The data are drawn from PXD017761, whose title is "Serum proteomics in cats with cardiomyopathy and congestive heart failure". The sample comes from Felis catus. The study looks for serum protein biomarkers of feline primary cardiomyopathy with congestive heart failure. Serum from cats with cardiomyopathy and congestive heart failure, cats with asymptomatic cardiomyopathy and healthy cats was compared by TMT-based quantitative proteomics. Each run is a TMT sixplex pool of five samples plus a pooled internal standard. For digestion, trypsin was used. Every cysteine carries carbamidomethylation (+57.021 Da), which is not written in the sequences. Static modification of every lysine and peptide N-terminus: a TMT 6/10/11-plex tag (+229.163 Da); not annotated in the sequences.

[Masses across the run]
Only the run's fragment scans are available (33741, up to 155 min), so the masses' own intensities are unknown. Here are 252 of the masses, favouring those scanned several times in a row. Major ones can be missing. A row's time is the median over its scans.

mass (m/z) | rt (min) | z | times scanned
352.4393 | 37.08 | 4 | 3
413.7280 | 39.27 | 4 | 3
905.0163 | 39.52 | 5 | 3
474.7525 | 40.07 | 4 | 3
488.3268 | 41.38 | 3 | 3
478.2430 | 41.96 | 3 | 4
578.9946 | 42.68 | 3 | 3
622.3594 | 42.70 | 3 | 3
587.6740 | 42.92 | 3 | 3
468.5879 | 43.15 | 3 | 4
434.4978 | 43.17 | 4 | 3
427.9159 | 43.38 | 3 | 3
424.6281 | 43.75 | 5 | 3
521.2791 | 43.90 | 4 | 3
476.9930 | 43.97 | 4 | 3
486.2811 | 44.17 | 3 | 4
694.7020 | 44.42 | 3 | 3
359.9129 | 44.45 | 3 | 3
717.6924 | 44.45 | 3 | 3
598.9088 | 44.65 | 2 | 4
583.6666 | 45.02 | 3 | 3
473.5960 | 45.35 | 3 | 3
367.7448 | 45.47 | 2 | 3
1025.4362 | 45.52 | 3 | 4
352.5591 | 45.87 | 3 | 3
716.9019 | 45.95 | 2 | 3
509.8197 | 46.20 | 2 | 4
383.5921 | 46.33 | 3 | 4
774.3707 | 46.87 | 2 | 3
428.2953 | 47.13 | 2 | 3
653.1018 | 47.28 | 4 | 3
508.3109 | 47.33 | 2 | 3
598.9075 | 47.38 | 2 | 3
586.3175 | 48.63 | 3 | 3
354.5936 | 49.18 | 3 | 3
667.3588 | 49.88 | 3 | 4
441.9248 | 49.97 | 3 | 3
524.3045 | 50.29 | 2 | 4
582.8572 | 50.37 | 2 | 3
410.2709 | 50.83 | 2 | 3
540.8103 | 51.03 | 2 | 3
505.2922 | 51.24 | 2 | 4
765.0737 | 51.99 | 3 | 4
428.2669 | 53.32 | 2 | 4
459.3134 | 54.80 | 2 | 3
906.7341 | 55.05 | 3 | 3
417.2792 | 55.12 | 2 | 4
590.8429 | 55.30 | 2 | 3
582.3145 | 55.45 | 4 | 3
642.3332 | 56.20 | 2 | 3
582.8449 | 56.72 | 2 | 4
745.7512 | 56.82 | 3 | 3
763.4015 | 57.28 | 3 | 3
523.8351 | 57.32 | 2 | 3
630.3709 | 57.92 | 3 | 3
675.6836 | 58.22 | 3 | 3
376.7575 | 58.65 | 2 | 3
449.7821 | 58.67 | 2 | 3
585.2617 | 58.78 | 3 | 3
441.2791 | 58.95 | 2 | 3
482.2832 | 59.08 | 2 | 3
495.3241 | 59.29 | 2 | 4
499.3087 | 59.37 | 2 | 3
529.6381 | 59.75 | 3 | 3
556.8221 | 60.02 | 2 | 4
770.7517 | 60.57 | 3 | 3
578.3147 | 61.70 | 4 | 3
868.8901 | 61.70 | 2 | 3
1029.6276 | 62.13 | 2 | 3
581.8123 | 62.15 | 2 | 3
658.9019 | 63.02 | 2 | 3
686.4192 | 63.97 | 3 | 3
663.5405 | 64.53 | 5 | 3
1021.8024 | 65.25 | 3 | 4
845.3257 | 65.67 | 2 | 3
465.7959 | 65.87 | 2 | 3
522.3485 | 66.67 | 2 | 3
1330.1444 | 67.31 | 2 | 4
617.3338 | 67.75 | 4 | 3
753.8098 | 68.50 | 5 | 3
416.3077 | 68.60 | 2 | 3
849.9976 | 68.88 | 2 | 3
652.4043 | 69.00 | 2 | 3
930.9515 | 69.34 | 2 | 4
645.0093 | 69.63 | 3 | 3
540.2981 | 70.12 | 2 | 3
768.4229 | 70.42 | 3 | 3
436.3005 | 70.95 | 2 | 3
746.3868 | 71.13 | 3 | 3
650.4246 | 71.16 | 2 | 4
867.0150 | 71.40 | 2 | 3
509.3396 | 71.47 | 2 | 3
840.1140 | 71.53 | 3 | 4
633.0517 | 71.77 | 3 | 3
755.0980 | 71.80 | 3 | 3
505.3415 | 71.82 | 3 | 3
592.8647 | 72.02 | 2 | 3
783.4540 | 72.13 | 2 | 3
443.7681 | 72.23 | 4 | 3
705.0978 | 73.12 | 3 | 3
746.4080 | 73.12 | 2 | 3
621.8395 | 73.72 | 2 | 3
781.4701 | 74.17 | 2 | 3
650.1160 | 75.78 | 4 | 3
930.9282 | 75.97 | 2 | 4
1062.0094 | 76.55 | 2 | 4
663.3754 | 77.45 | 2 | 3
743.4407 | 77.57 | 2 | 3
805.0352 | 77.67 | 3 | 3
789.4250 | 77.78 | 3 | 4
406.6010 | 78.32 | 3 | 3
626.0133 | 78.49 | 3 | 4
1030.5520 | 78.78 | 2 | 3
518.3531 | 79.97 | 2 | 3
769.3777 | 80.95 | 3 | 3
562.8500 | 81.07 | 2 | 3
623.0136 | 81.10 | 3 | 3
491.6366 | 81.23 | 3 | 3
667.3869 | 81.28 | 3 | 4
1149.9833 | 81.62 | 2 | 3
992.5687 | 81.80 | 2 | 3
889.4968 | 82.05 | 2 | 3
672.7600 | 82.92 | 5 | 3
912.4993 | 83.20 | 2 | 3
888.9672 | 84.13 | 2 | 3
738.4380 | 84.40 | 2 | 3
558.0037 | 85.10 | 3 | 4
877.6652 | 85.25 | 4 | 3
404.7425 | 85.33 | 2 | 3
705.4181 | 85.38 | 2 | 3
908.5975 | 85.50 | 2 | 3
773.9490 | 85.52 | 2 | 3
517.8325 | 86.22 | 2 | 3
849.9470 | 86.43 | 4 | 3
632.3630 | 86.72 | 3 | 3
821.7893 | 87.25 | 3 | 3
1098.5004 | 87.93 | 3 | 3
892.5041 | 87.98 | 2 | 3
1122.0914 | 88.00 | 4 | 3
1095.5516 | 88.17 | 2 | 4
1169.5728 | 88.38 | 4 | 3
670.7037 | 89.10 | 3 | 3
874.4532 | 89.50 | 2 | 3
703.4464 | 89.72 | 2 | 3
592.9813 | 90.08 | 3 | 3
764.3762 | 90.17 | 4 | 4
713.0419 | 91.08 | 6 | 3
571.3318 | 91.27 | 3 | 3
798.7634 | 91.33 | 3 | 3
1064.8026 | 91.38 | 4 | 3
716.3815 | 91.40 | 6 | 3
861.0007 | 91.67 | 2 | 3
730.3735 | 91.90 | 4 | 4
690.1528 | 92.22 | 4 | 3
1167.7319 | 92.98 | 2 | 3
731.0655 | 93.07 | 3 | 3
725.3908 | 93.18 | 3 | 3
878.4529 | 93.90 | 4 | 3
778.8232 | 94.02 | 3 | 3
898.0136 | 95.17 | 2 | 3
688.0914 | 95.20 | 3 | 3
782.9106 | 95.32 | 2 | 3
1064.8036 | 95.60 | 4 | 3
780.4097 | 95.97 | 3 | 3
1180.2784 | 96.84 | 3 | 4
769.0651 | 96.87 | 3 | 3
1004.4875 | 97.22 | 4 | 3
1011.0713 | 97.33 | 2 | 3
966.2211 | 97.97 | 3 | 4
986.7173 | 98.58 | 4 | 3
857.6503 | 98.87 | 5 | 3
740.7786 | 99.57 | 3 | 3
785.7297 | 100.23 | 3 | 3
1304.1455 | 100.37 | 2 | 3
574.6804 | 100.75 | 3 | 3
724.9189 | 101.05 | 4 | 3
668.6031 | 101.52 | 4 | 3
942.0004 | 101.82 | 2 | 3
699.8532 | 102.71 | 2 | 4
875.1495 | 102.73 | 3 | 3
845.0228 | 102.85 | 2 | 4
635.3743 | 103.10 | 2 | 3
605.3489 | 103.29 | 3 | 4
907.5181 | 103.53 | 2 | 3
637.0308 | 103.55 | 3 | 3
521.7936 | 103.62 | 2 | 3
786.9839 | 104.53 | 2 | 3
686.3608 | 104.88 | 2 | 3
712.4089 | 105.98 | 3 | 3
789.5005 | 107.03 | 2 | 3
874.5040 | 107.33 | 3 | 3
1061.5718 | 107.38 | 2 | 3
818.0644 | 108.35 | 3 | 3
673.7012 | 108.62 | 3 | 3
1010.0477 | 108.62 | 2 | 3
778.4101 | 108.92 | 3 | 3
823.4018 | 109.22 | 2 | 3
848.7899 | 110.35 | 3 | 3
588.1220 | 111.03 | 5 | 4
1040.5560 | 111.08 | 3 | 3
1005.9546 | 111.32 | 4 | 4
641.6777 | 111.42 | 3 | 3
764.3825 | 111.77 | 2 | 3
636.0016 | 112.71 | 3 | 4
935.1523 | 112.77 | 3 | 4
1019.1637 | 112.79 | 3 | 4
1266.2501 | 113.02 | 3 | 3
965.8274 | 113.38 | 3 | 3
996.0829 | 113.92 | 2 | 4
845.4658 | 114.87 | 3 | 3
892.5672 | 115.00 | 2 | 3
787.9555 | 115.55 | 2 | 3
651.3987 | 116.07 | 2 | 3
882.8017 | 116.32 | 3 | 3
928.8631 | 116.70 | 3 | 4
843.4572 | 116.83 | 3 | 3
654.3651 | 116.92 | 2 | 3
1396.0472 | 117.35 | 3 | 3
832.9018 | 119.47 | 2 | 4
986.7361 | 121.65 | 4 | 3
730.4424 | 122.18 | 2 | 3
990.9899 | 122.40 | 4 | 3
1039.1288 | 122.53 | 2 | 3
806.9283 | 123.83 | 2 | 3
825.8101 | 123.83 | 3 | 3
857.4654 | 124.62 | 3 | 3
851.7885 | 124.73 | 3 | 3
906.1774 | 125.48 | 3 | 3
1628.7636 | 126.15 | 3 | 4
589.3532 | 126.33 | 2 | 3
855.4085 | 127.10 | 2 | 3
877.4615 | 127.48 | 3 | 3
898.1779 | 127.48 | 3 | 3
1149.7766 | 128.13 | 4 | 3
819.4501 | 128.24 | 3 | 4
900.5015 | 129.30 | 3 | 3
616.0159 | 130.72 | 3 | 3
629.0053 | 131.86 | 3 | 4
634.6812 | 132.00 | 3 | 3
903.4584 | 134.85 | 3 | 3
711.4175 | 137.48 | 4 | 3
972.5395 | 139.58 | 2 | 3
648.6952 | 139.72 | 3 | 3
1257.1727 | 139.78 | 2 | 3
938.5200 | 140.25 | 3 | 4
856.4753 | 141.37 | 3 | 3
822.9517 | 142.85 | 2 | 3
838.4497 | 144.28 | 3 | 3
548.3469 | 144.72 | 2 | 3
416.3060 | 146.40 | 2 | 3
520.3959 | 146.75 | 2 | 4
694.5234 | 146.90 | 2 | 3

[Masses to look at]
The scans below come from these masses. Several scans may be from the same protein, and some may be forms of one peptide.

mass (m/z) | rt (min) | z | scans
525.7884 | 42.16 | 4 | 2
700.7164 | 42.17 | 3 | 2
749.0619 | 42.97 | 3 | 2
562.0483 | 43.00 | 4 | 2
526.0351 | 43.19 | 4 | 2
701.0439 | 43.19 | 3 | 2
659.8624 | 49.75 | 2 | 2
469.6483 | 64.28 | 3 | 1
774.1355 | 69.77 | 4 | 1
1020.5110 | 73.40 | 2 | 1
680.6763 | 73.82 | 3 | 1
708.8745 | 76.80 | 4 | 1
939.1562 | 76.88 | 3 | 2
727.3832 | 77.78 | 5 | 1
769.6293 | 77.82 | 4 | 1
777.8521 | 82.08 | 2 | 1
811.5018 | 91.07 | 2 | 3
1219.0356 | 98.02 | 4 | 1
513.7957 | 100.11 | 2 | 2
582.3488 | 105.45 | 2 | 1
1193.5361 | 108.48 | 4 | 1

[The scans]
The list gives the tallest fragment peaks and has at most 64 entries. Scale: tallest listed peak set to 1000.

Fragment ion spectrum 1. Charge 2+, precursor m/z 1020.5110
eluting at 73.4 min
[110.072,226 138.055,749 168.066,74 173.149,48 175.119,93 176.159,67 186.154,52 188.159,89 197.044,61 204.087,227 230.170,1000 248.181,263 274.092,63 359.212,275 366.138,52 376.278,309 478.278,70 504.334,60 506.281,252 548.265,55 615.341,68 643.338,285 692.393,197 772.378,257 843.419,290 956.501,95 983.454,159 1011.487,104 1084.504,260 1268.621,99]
Assigned peaks:
110.072: Imm-H
230.170: tag ion
359.212: b1
376.278: y1
478.278: a2
504.334: y2
506.281: b2
615.341: a3
643.338: b3
692.393: y4
772.378: b4
843.419: b5
956.501: b6
983.454: y6
1011.487: prec-H2O++
1084.504: y7
1268.621: y9
Candidate: EFHEAITCMGMQK (almost certain)

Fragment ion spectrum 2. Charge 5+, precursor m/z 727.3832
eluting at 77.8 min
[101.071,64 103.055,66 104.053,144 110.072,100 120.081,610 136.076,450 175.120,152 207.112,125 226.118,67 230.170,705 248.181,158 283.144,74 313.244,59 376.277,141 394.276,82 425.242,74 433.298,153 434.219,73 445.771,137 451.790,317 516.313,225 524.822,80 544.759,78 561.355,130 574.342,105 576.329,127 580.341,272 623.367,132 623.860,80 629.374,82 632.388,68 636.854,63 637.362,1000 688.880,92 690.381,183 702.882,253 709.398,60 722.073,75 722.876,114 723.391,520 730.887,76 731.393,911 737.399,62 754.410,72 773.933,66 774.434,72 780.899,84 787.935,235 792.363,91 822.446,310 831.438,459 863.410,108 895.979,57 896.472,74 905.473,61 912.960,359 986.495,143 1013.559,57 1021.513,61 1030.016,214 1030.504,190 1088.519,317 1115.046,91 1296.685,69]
Assigned peaks:
101.071: Imm-Q
104.053: Imm-M
120.081: Imm-F
136.076: Imm-Y
175.120: y1
226.118: internal PQ
230.170: tag ion
394.276: b3++
434.219: y3
451.790: b4++
516.313: b5++
544.759: y9++
574.342: internal TDK
580.341: b6++
637.362: b7++
702.882: b8++
722.876: b9-NH3++
723.391: y10++
731.393: b9++
737.399: internal YTDK
780.899: y11++
787.935: b10++
792.363: y6
822.446: b11-H2O++
863.410: y7
895.979: b12-H2O++
896.472: b12-NH3++
912.960: y13++
986.495: y14++
1030.016: y15++
1088.519: y9
Candidate: SLKDEQNMGLSFYTDKPQATQEQMR (almost certain)

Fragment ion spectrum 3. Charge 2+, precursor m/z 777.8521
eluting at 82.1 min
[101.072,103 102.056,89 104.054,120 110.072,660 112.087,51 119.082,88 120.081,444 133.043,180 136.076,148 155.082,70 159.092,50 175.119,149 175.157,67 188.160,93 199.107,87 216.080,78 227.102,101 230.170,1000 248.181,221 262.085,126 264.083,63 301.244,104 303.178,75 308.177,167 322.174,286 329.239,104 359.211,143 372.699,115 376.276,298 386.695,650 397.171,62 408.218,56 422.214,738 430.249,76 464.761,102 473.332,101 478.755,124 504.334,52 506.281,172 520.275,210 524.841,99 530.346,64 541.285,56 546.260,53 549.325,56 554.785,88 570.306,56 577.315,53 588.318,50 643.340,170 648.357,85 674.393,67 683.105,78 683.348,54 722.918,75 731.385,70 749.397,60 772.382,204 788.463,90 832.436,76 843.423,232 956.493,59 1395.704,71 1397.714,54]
Compared with scan 1, the neutral mass is about 485.32 Da lighter. The peaks in common include that scan's b1, b2, b3, b4, b5 and b6.
Assigned peaks:
102.056: Imm-E
104.054: Imm-M
110.072: Imm-H
120.081: Imm-F
133.043: Imm-C(cam)
230.170: tag ion
359.211: b1
422.214: b5++
478.755: b6++
506.281: b2
520.275: b7-H2O++
643.340: b3
772.382: b4
843.423: b5
956.493: b6
Candidate: EFHEAITCMGM (almost certain)

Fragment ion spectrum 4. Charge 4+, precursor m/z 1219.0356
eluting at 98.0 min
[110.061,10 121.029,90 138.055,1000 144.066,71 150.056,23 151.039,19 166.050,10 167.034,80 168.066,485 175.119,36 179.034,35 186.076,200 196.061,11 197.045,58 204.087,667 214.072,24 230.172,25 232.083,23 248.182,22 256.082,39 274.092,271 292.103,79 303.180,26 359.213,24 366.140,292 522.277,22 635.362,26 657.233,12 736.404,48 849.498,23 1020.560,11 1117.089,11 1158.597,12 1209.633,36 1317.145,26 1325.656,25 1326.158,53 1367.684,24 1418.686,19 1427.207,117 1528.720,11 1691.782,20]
Assigned peaks: no assignments
Candidate: no confident match

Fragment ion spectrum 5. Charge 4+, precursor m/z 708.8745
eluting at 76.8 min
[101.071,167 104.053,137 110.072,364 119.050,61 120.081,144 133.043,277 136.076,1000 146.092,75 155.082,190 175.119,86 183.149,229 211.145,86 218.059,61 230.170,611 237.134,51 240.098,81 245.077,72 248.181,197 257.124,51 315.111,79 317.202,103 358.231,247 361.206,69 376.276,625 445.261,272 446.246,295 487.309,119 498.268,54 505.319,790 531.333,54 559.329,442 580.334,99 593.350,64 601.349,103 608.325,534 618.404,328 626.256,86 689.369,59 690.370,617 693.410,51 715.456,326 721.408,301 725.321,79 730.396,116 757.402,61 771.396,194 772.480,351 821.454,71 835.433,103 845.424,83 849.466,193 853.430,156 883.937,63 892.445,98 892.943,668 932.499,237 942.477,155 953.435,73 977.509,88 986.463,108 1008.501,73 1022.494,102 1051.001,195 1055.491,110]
Assigned peaks:
101.071: Imm-Q
104.053: Imm-M
133.043: Imm-C(cam)
136.076: Imm-Y
218.059: internal CG
230.170: tag ion
245.077: internal DE
317.202: b1
376.276: y1
446.246: b2
487.309: y2-H2O
505.319: y2
531.333: a3
559.329: b3
601.349: internal KQD
618.404: y3
689.369: internal SDEK
690.370: b4
730.396: internal DEKQ
771.396: b9++
835.433: b10++
853.430: b5
883.937: b11-H2O++
892.943: b11++
942.477: b12++
1022.494: b13++
1051.001: b14++
1055.491: b7
Candidate: SEIMYSDEKQDVCGP(ox)LEK as its M+1 isotope (highly likely)

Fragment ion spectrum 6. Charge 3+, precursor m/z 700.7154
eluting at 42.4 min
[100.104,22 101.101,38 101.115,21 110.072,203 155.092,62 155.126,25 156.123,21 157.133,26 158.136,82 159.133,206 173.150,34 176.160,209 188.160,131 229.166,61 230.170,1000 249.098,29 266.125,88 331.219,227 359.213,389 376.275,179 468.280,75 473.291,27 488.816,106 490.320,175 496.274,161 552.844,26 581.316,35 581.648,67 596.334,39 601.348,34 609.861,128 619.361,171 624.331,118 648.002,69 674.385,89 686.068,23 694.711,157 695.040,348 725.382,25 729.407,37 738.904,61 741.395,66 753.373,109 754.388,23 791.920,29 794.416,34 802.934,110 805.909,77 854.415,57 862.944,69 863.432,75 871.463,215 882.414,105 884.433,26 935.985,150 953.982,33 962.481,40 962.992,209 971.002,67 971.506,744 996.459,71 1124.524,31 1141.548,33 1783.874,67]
Assigned peaks:
110.072: Imm-H
230.170: tag ion
266.125: internal HQ
331.219: a1
359.213: b1
376.275: y1
468.280: a2
473.291: y2-NH3
488.816: y4++
490.320: y2
496.274: b2
552.844: y5++
581.316: y10+++
581.648: y10+++ isotope
596.334: a3
601.348: y3-H2O
609.861: y6++
619.361: y3
624.331: b3
674.385: y7++
694.711: prec-H2O+++
695.040: prec-NH3+++
725.382: a4
729.407: internal ENQK
738.904: y8++
741.395: b8++
753.373: b4
794.416: y9-NH3++
802.934: y9++
805.909: b9++
854.415: b10-NH3++
862.944: b10++
871.463: y10++
882.414: b5
996.459: b6
1124.524: b7
Candidate: EHQEENQKENK (almost certain)

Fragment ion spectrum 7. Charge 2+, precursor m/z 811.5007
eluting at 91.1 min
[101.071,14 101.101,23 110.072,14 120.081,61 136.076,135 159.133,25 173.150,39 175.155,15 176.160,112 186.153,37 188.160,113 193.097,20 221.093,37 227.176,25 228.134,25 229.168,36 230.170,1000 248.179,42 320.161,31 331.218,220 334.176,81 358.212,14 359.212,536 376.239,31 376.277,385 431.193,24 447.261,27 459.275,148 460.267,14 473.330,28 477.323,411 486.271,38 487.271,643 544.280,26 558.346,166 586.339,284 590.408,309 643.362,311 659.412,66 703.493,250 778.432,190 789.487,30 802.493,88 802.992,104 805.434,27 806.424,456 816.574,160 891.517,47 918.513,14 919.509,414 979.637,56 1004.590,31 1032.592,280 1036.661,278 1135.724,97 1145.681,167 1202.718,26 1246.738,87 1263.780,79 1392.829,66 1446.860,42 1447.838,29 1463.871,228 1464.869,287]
Assigned peaks:
101.071: Imm-Q
136.076: Imm-Y
193.097: internal GY-CO
221.093: internal GY
227.176: internal LL
228.134: internal QV
230.170: tag ion
320.161: internal VGY
331.218: a1
334.176: internal GYL
359.212: b1
376.277: y1
447.261: internal GYLL
459.275: a2
477.323: y2
487.271: b2
558.346: a3
586.339: b3
590.408: y3
643.362: b4
703.493: y4
778.432: a5
802.493: prec-H2O++
802.992: prec-NH3++
806.424: b5
816.574: y5
891.517: a6
919.509: b6
979.637: y6
1032.592: b7
1036.661: y7
1135.724: y8
1145.681: b8
1263.780: y9
Candidate: EQVGYLLLTK (almost certain)

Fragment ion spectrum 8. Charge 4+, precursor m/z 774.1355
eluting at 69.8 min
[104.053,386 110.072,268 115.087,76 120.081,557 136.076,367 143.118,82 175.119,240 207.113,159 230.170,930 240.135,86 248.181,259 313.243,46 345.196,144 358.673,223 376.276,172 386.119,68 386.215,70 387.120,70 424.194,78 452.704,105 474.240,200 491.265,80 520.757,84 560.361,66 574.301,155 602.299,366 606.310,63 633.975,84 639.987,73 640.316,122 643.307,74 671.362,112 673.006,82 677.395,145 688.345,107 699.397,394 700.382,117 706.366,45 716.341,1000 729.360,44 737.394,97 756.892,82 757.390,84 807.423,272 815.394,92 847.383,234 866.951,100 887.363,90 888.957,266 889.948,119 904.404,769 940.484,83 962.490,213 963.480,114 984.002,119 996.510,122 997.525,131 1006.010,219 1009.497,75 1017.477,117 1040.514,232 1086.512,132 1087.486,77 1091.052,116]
Assigned peaks:
104.053: Imm-M
120.081: Imm-F
136.076: Imm-Y
175.119: y1
230.170: tag ion
345.196: b1
386.215: y3-CH4SO
474.240: b2
574.301: a3
602.299: b3
688.345: a4
716.341: b4
847.383: b5
904.404: b6
1040.514: y9-CH4SO
1086.512: b8-H2O
1087.486: b8-NH3
Candidate: DEQNMGLSFYTDKPQATQEQM(ox)R as its M+2 isotope (more likely than not)

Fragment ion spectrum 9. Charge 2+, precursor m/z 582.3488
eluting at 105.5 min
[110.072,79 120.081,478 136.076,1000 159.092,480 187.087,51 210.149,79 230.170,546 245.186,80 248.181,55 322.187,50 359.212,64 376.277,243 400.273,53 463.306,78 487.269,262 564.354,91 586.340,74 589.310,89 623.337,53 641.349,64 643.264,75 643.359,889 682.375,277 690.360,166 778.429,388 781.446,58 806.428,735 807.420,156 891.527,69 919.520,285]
Against scan 7, this peptide measures about 458.30 Da lighter. Recurring here: scan 7's b1, b2, b3, b4, b5 and b6. Moved by the same mass: that scan's y4 to 245.186 (y2 here).
Assigned peaks:
136.076: Imm-Y
230.170: tag ion
245.186: y2
359.212: b1
487.269: b2
586.340: b3
643.359: b4
778.429: a5
806.428: b5
919.520: b6
Candidate: EQVGYLLL (almost certain)

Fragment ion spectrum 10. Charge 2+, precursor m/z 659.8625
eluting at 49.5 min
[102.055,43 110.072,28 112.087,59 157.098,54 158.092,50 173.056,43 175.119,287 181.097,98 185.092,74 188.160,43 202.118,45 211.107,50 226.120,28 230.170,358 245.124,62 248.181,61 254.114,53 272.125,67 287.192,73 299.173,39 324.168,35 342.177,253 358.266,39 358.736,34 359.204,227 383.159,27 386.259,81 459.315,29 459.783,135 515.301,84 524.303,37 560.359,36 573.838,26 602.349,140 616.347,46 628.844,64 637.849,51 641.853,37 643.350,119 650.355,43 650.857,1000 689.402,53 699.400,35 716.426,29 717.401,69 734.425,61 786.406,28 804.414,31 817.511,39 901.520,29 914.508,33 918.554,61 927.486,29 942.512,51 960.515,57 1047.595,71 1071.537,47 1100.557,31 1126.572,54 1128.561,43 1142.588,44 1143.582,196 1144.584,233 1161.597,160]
Assigned peaks: no assignments
Candidate: unknown

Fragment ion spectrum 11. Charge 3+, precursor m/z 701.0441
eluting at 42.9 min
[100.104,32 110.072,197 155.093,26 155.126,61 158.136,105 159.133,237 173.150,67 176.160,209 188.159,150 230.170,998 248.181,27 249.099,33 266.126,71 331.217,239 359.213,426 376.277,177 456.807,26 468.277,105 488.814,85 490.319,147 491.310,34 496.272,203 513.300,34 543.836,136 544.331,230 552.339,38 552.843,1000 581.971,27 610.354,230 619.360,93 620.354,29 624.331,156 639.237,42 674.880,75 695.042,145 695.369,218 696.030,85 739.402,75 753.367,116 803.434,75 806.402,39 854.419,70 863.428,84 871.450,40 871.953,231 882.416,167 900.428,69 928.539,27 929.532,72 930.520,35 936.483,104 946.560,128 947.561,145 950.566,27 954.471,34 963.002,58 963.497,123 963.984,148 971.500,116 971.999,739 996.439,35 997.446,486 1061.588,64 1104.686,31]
Relative to scan 6, this peptide measures about 0.99 Da heavier. Shared peaks include scan 6's b3, b4, b5, y1, y2, y3, y4++ and y5++. Moved by the same mass, divided by the ion's charge: that scan's b6 to 997.446, b9++ to 806.402, b10++ to 863.428, y6++ to 610.354, y7++ to 674.880.
Assigned peaks:
110.072: Imm-H
230.170: tag ion
266.126: internal HQ
331.217: a1
359.213: b1
376.277: y1
468.277: a2
488.814: y4++
490.319: y2
496.272: b2
543.836: y5-H2O++
544.331: y5-NH3++
552.843: y5++
610.354: y6++
619.360: y3
624.331: b3
674.880: y7++
695.042: prec-H2O+++
695.369: prec-NH3+++
739.402: y8++
753.367: b4
803.434: y9++
806.402: b9++
854.419: b10-H2O++
863.428: b10++
871.953: y10++
882.416: b5
997.446: b6
1104.686: y5
Candidate: EHQEEN(deam)QKENK (almost certain)

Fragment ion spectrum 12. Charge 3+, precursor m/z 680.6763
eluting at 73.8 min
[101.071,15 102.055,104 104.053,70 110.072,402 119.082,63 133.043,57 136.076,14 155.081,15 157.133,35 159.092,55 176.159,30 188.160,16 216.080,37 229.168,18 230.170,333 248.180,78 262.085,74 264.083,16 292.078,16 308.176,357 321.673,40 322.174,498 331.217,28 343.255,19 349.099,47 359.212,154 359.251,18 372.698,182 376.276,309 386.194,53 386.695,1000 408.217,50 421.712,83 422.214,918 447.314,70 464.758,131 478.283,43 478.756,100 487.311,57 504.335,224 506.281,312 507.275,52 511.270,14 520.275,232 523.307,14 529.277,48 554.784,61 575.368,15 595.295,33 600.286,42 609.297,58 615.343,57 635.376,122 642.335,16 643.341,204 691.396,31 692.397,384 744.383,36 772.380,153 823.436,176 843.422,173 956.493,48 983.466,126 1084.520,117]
The same neutral mass as scan 1, at another charge and at about the same time. Recurring here: scan 1's b3, b4, b5, y1, y2, y4, y6 and y7.
Assigned peaks:
101.071: Imm-Q
102.055: Imm-E
104.053: Imm-M
110.072: Imm-H
133.043: Imm-C(cam)
230.170: tag ion
262.085: internal TC
264.083: internal CM-CO
292.078: internal CM
322.174: b3++
331.217: a1
349.099: internal CMG
359.212: b1
359.251: y1-NH3
376.276: y1
386.695: b4++
422.214: b5++
478.283: a2
478.756: b6++
487.311: y2-NH3
504.335: y2
506.281: b2
520.275: b7-H2O++
529.277: b7++
600.286: b8-H2O++
609.297: b8++
615.343: a3
635.376: y3
643.341: b3
692.397: y4
744.383: a4
772.380: b4
823.436: y5
843.422: b5
983.466: y6
1084.520: y7
Candidate: EFHEAITCMGMQK (almost certain)

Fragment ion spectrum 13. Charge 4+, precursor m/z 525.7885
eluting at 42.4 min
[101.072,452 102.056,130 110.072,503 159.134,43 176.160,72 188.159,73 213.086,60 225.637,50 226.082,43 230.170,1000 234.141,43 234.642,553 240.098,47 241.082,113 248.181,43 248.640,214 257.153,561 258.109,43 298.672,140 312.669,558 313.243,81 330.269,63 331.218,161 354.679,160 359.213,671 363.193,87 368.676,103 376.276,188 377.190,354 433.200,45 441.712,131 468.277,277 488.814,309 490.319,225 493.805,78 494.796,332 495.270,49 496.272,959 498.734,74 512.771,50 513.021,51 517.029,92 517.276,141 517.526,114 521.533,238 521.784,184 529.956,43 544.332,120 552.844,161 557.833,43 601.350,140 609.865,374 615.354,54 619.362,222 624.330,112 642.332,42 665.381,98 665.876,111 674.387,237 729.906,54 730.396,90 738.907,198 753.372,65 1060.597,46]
Same neutral mass as scan 6, at another charge and at about the same time. The peaks in common include scan 6's y1, y2, y3, y4++, y5++, y6++, y7++ and y8++.
Assigned peaks:
101.072: Imm-Q
102.056: Imm-E
110.072: Imm-H
230.170: tag ion
240.098: internal QE-H2O
248.640: b2++
258.109: internal QE
312.669: b3++
331.218: a1
359.213: b1
368.676: b4-NH3++
376.276: y1
377.190: b4++
433.200: b5-NH3++
441.712: b5++
468.277: a2
488.814: y4++
490.319: y2
496.272: b2
498.734: b6++
521.533: prec-NH3++++
521.784: prec-NH3++++ isotope
544.332: y5-NH3++
552.844: y5++
601.350: y3-H2O
609.865: y6++
619.362: y3
624.330: b3
665.381: y7-H2O++
665.876: y7-NH3++
674.387: y7++
729.906: y8-H2O++
730.396: y8-NH3++
738.907: y8++
753.372: b4
Candidate: EHQEENQKENK (almost certain)

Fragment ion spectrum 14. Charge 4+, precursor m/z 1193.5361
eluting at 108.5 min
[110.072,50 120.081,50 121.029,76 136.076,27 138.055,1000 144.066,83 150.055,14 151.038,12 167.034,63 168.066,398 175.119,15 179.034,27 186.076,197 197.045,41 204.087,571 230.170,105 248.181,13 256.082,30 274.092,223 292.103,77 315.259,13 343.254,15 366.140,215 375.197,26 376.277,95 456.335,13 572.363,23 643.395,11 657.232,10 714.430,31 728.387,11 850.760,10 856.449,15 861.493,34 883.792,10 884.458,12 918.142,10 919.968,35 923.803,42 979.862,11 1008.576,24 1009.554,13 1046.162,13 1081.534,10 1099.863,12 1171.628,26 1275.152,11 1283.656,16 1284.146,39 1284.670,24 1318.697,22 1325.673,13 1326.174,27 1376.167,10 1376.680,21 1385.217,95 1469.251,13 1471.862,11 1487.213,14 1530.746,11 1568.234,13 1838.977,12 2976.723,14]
Assigned peaks:
110.072: Imm-H
120.081: Imm-F
136.076: Imm-Y
138.055: HexNAc fragment oxonium
144.066: HexNAc fragment oxonium
168.066: HexNAc-2H2O oxonium
186.076: HexNAc-H2O oxonium
204.087: HexNAc oxonium
230.170: tag ion
274.092: NeuAc-H2O oxonium
292.103: NeuAc oxonium
366.140: HexHexNAc oxonium
376.277: y1
572.363: b3
643.395: b4
657.232: HexHexNAcNeuAc oxonium
714.430: b5
728.387: b10++
861.493: b6
884.458: y5
923.803: Y1+++
1008.576: b7
1171.628: b8
1283.656: Y0++
1318.697: b9
1385.217: Y1++
Candidate: TIQAAFFYFHIN(HexNAc4Hex5NeuAc2)YTEDK (highly likely)

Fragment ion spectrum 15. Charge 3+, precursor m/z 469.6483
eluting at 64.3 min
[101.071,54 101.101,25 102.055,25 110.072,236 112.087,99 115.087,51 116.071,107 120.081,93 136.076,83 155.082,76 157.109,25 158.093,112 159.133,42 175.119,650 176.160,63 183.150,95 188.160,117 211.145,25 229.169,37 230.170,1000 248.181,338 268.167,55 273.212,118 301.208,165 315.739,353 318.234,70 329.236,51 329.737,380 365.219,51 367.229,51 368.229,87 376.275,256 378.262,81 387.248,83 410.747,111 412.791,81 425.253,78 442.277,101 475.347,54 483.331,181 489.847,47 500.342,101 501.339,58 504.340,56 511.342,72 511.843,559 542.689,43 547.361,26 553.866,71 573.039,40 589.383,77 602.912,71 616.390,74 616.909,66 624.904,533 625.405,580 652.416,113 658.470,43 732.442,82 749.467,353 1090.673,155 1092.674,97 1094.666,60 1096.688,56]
Assigned peaks:
112.087: Imm-R-NH3
157.109: y1-H2O
158.093: y1-NH3
175.119: y1
230.170: tag ion
268.167: internal PLG
273.212: a1
301.208: b1
329.737: b2++
365.219: internal PPLG
368.229: y3-NH3
378.262: b3++
425.253: y4-NH3
442.277: y4
483.331: b5++
511.843: b6++
553.866: y8++
616.909: b8++
652.416: y6
658.470: b2
732.442: y7-NH3
749.467: y7
Candidate: AKPPLGPLR (almost certain)

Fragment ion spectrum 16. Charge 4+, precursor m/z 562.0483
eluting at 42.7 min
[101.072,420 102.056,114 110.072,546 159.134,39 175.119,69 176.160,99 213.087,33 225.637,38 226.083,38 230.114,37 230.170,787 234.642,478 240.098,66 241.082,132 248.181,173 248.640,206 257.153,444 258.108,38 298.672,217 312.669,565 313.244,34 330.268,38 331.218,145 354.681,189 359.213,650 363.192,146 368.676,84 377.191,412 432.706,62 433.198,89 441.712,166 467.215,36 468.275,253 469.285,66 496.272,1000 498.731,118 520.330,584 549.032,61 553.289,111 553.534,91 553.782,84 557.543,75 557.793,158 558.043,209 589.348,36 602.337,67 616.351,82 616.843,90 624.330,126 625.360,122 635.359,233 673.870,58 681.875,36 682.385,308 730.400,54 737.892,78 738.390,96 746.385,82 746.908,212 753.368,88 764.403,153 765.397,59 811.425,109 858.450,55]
Relative to scan 11, this peptide measures about 144.05 Da heavier. The peaks in common include scan 11's b1, b2, b3 and b4. Moved by the same mass, divided by the ion's charge: that scan's y1 to 520.330 (y3 here), y6++ to 682.385 (y8++ here), y7++ to 746.908 (y9++ here), y8++ to 811.425 (y10++ here).
Assigned peaks:
101.072: Imm-Q
102.056: Imm-E
110.072: Imm-H
230.114: internal QE-CO
230.170: tag ion
240.098: internal QE-H2O
248.640: b2++
258.108: internal QE
312.669: b3++
331.218: a1
359.213: b1
368.676: b4-NH3++
377.191: b4++
432.706: b5-H2O++
433.198: b5-NH3++
441.712: b5++
468.275: a2
496.272: b2
498.731: b6++
520.330: y3
557.543: prec-H2O++++
557.793: prec-NH3++++
558.043: prec-NH3++++ isotope
602.337: internal KEN(deam)
616.351: y7-H2O++
616.843: y7-NH3++
624.330: b3
625.360: y7++
635.359: y4
673.870: y8-NH3++
682.385: y8++
737.892: y9-H2O++
738.390: y9-NH3++
746.385: y5-H2O
746.908: y9++
753.368: b4
764.403: y5
811.425: y10++
Candidate: EHQEENQKEN(deam)KGS (almost certain)

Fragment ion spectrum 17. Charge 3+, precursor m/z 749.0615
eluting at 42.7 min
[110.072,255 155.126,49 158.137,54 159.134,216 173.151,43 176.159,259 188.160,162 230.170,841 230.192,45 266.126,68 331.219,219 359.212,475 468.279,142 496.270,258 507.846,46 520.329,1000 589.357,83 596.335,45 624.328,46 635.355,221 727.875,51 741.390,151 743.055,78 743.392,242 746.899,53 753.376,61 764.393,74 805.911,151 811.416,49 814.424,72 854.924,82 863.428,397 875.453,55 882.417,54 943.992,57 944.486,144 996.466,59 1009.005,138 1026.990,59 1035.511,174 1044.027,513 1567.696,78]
The same neutral mass as scan 16, at another charge and at about the same time. Shared peaks include that scan's b2, b3, b4, y3, y4, y5, y9++ and y10++.
Assigned peaks:
110.072: Imm-H
230.170: tag ion
266.126: internal HQ
331.219: a1
359.212: b1
468.279: a2
496.270: b2
520.329: y3
596.335: a3
624.328: b3
635.355: y4
741.390: b8++
743.055: prec-H2O+++
743.392: prec-NH3+++
746.899: y9++
753.376: b4
764.393: y5
805.911: b9++
811.416: y10++
854.924: b10-NH3++
863.428: b10++
875.453: y11++
882.417: b5
943.992: y12++
996.466: b6
Candidate: EHQEENQKEN(deam)KGS (almost certain)

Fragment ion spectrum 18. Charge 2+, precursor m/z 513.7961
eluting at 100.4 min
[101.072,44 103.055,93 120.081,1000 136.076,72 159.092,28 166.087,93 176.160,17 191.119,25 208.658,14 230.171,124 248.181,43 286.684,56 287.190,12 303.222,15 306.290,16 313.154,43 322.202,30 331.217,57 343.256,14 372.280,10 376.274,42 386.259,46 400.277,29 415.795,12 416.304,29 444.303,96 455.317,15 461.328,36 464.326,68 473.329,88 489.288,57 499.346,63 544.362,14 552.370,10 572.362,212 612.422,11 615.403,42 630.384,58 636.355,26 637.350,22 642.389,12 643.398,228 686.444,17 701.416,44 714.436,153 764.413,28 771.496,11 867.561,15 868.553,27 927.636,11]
Assigned peaks:
101.072: Imm-Q
120.081: Imm-F
166.087: y1
230.171: tag ion
303.222: a1
313.154: y2
331.217: b1
416.304: a2
444.303: b2
544.362: a3
572.362: b3
615.403: a4
643.398: b4
686.444: a5
714.436: b5
Candidate: TIQAAFF (almost certain)

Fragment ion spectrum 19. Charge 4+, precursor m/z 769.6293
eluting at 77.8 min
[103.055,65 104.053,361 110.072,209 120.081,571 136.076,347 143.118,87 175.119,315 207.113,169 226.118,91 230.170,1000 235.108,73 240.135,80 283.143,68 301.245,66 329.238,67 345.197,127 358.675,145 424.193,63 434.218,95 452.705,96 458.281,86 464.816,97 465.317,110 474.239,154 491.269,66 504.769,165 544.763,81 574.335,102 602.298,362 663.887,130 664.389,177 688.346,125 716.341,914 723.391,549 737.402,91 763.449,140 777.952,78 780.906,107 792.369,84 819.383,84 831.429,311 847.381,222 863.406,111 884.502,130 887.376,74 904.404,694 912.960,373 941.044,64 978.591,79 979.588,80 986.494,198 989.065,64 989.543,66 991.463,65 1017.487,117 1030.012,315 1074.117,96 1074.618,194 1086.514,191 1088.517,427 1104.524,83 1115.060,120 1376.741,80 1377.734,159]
Relative to scan 2, the neutral mass is about 557.39 Da lighter. Shared peaks include scan 2's y7, y9, y9++, y10++, y11++, y13++, y14++ and y15++.
Assigned peaks:
104.053: Imm-M
120.081: Imm-F
136.076: Imm-Y
175.119: y1
207.113: internal SF-CO
226.118: internal PQ
230.170: tag ion
235.108: internal SF
345.197: b1
434.218: y3
474.239: b2
544.763: y9++
602.298: b3
688.346: a4
716.341: b4
723.391: y10++
737.402: internal YTDK
780.906: y11++
792.369: y6
819.383: a5
831.429: y12++
847.381: b5
863.406: y7
887.376: b6-NH3
904.404: b6
912.960: y13++
986.494: y14++
991.463: y8
1017.487: b7
1030.012: y15++
1086.514: b8-H2O
1088.517: y9
1104.524: b8
1115.060: y17++
Candidate: DEQNMGLSFYTDKPQATQEQMR (almost certain)

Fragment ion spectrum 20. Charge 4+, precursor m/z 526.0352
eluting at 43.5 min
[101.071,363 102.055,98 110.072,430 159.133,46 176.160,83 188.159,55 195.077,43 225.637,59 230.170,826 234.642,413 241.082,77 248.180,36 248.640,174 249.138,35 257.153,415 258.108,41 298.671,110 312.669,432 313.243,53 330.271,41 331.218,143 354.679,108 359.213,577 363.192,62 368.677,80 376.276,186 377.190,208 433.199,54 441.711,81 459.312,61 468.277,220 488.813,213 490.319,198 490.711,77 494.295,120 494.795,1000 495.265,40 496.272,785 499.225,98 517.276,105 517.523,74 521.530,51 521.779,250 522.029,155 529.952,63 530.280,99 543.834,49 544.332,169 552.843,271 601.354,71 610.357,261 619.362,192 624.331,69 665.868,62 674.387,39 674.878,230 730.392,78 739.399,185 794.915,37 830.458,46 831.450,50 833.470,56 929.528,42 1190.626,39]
The same neutral mass as scan 11, at another charge. Recurring here: that scan's y1, y2, y3, y4++, y5++, y6++, y7++ and y8++.
Assigned peaks:
101.071: Imm-Q
102.055: Imm-E
110.072: Imm-H
230.170: tag ion
248.640: b2++
258.108: internal QE
312.669: b3++
331.218: a1
359.213: b1
368.677: b4-NH3++
376.276: y1
377.190: b4++
433.199: b5-NH3++
441.711: b5++
468.277: a2
488.813: y4++
490.319: y2
490.711: b6-NH3++
496.272: b2
499.225: b6++
521.530: prec-H2O++++
521.779: prec-NH3++++
522.029: prec-NH3++++ isotope
543.834: y5-H2O++
544.332: y5-NH3++
552.843: y5++
601.354: y3-H2O
610.357: y6++
619.362: y3
624.331: b3
665.868: y7-H2O++
674.878: y7++
730.392: y8-H2O++
739.399: y8++
794.915: y9-NH3++
Candidate: EHQEEN(deam)QKENK (almost certain)

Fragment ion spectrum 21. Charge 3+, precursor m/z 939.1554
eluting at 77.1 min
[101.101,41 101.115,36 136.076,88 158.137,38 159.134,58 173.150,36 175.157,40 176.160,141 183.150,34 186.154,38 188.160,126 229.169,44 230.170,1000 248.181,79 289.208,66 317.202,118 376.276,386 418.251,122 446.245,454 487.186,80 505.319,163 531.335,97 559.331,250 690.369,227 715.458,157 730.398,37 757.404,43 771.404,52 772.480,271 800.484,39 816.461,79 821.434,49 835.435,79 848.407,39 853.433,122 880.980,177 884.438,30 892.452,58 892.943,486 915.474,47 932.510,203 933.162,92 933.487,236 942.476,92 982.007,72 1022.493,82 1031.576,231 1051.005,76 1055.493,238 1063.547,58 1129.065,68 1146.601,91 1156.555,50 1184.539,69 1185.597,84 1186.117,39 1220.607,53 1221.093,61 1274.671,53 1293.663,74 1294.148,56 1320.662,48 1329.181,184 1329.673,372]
Assigned peaks:
136.076: Imm-Y
230.170: tag ion
289.208: a1
317.202: b1
376.276: y1
418.251: a2
446.245: b2
505.319: y2
531.335: a3
559.331: b3
690.369: b4
715.458: y4
730.398: internal DEKQ
771.404: b9++
772.480: y5
816.461: y10++
835.435: b10++
853.433: b5
880.980: y11++
884.438: b11-NH3++
892.943: b11++
915.474: y6-NH3
932.510: y6
933.162: prec-H2O+++
933.487: prec-NH3+++
942.476: b12++
982.007: y13++
1022.493: b13++
1031.576: y7
1051.005: b14++
1055.493: b7
1063.547: y14++
1129.065: y15++
1146.601: y8
1184.539: b8
1185.597: y16++
1220.607: b17++
1274.671: y9
Candidate: SEIMYSDEKQDVCGPLEK (almost certain)

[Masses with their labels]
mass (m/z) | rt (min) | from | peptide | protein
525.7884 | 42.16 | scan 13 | EHQEENQKENK | ORM1
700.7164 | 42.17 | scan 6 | EHQEENQKENK | ORM1
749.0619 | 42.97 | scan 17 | EHQEENQKEN(deam)KGS | ORM1
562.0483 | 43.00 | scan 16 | EHQEENQKEN(deam)KGS | ORM1
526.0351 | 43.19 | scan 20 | EHQEEN(deam)QKENK | ORM1
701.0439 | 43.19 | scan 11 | EHQEEN(deam)QKENK | ORM1
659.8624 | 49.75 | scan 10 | not assigned | -
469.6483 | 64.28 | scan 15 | AKPPLGPLR | CES2
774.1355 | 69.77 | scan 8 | DEQNMGLSFYTDKPQATQEQM(ox)R as its M+2 isotope (uncertain) | ORM1, if the peptide is right
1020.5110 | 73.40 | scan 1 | EFHEAITCMGMQK | ORM1
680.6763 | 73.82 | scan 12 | EFHEAITCMGMQK | ORM1
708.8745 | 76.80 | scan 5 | SEIMYSDEKQDVCGP(ox)LEK as its M+1 isotope | ORM1
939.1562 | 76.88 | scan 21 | SEIMYSDEKQDVCGPLEK | ORM1
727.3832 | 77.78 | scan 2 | SLKDEQNMGLSFYTDKPQATQEQMR | ORM1
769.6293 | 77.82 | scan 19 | DEQNMGLSFYTDKPQATQEQMR | ORM1
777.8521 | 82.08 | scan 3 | EFHEAITCMGM | ORM1
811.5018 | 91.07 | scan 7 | EQVGYLLLTK | ORM1
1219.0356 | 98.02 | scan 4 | not assigned | -
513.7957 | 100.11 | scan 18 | TIQAAFF | ORM1
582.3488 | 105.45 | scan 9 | EQVGYLLL | ORM1
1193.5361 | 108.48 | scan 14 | TIQAAFFYFHIN(HexNAc4Hex5NeuAc2)YTEDK | ORM1

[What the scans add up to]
- Scans 1, 2, 3, 5, 6, 7, 9, 11, 12, 13, 14, 16, 17, 18, 19, 20 and 21: 11 peptides of Alpha-1-acid glycoprotein (ORM1, A0ABI7WZE4). These scans cover residues 61-77, 114-123 and 133-201 of its 201 residues. Scan 8 may belong here too.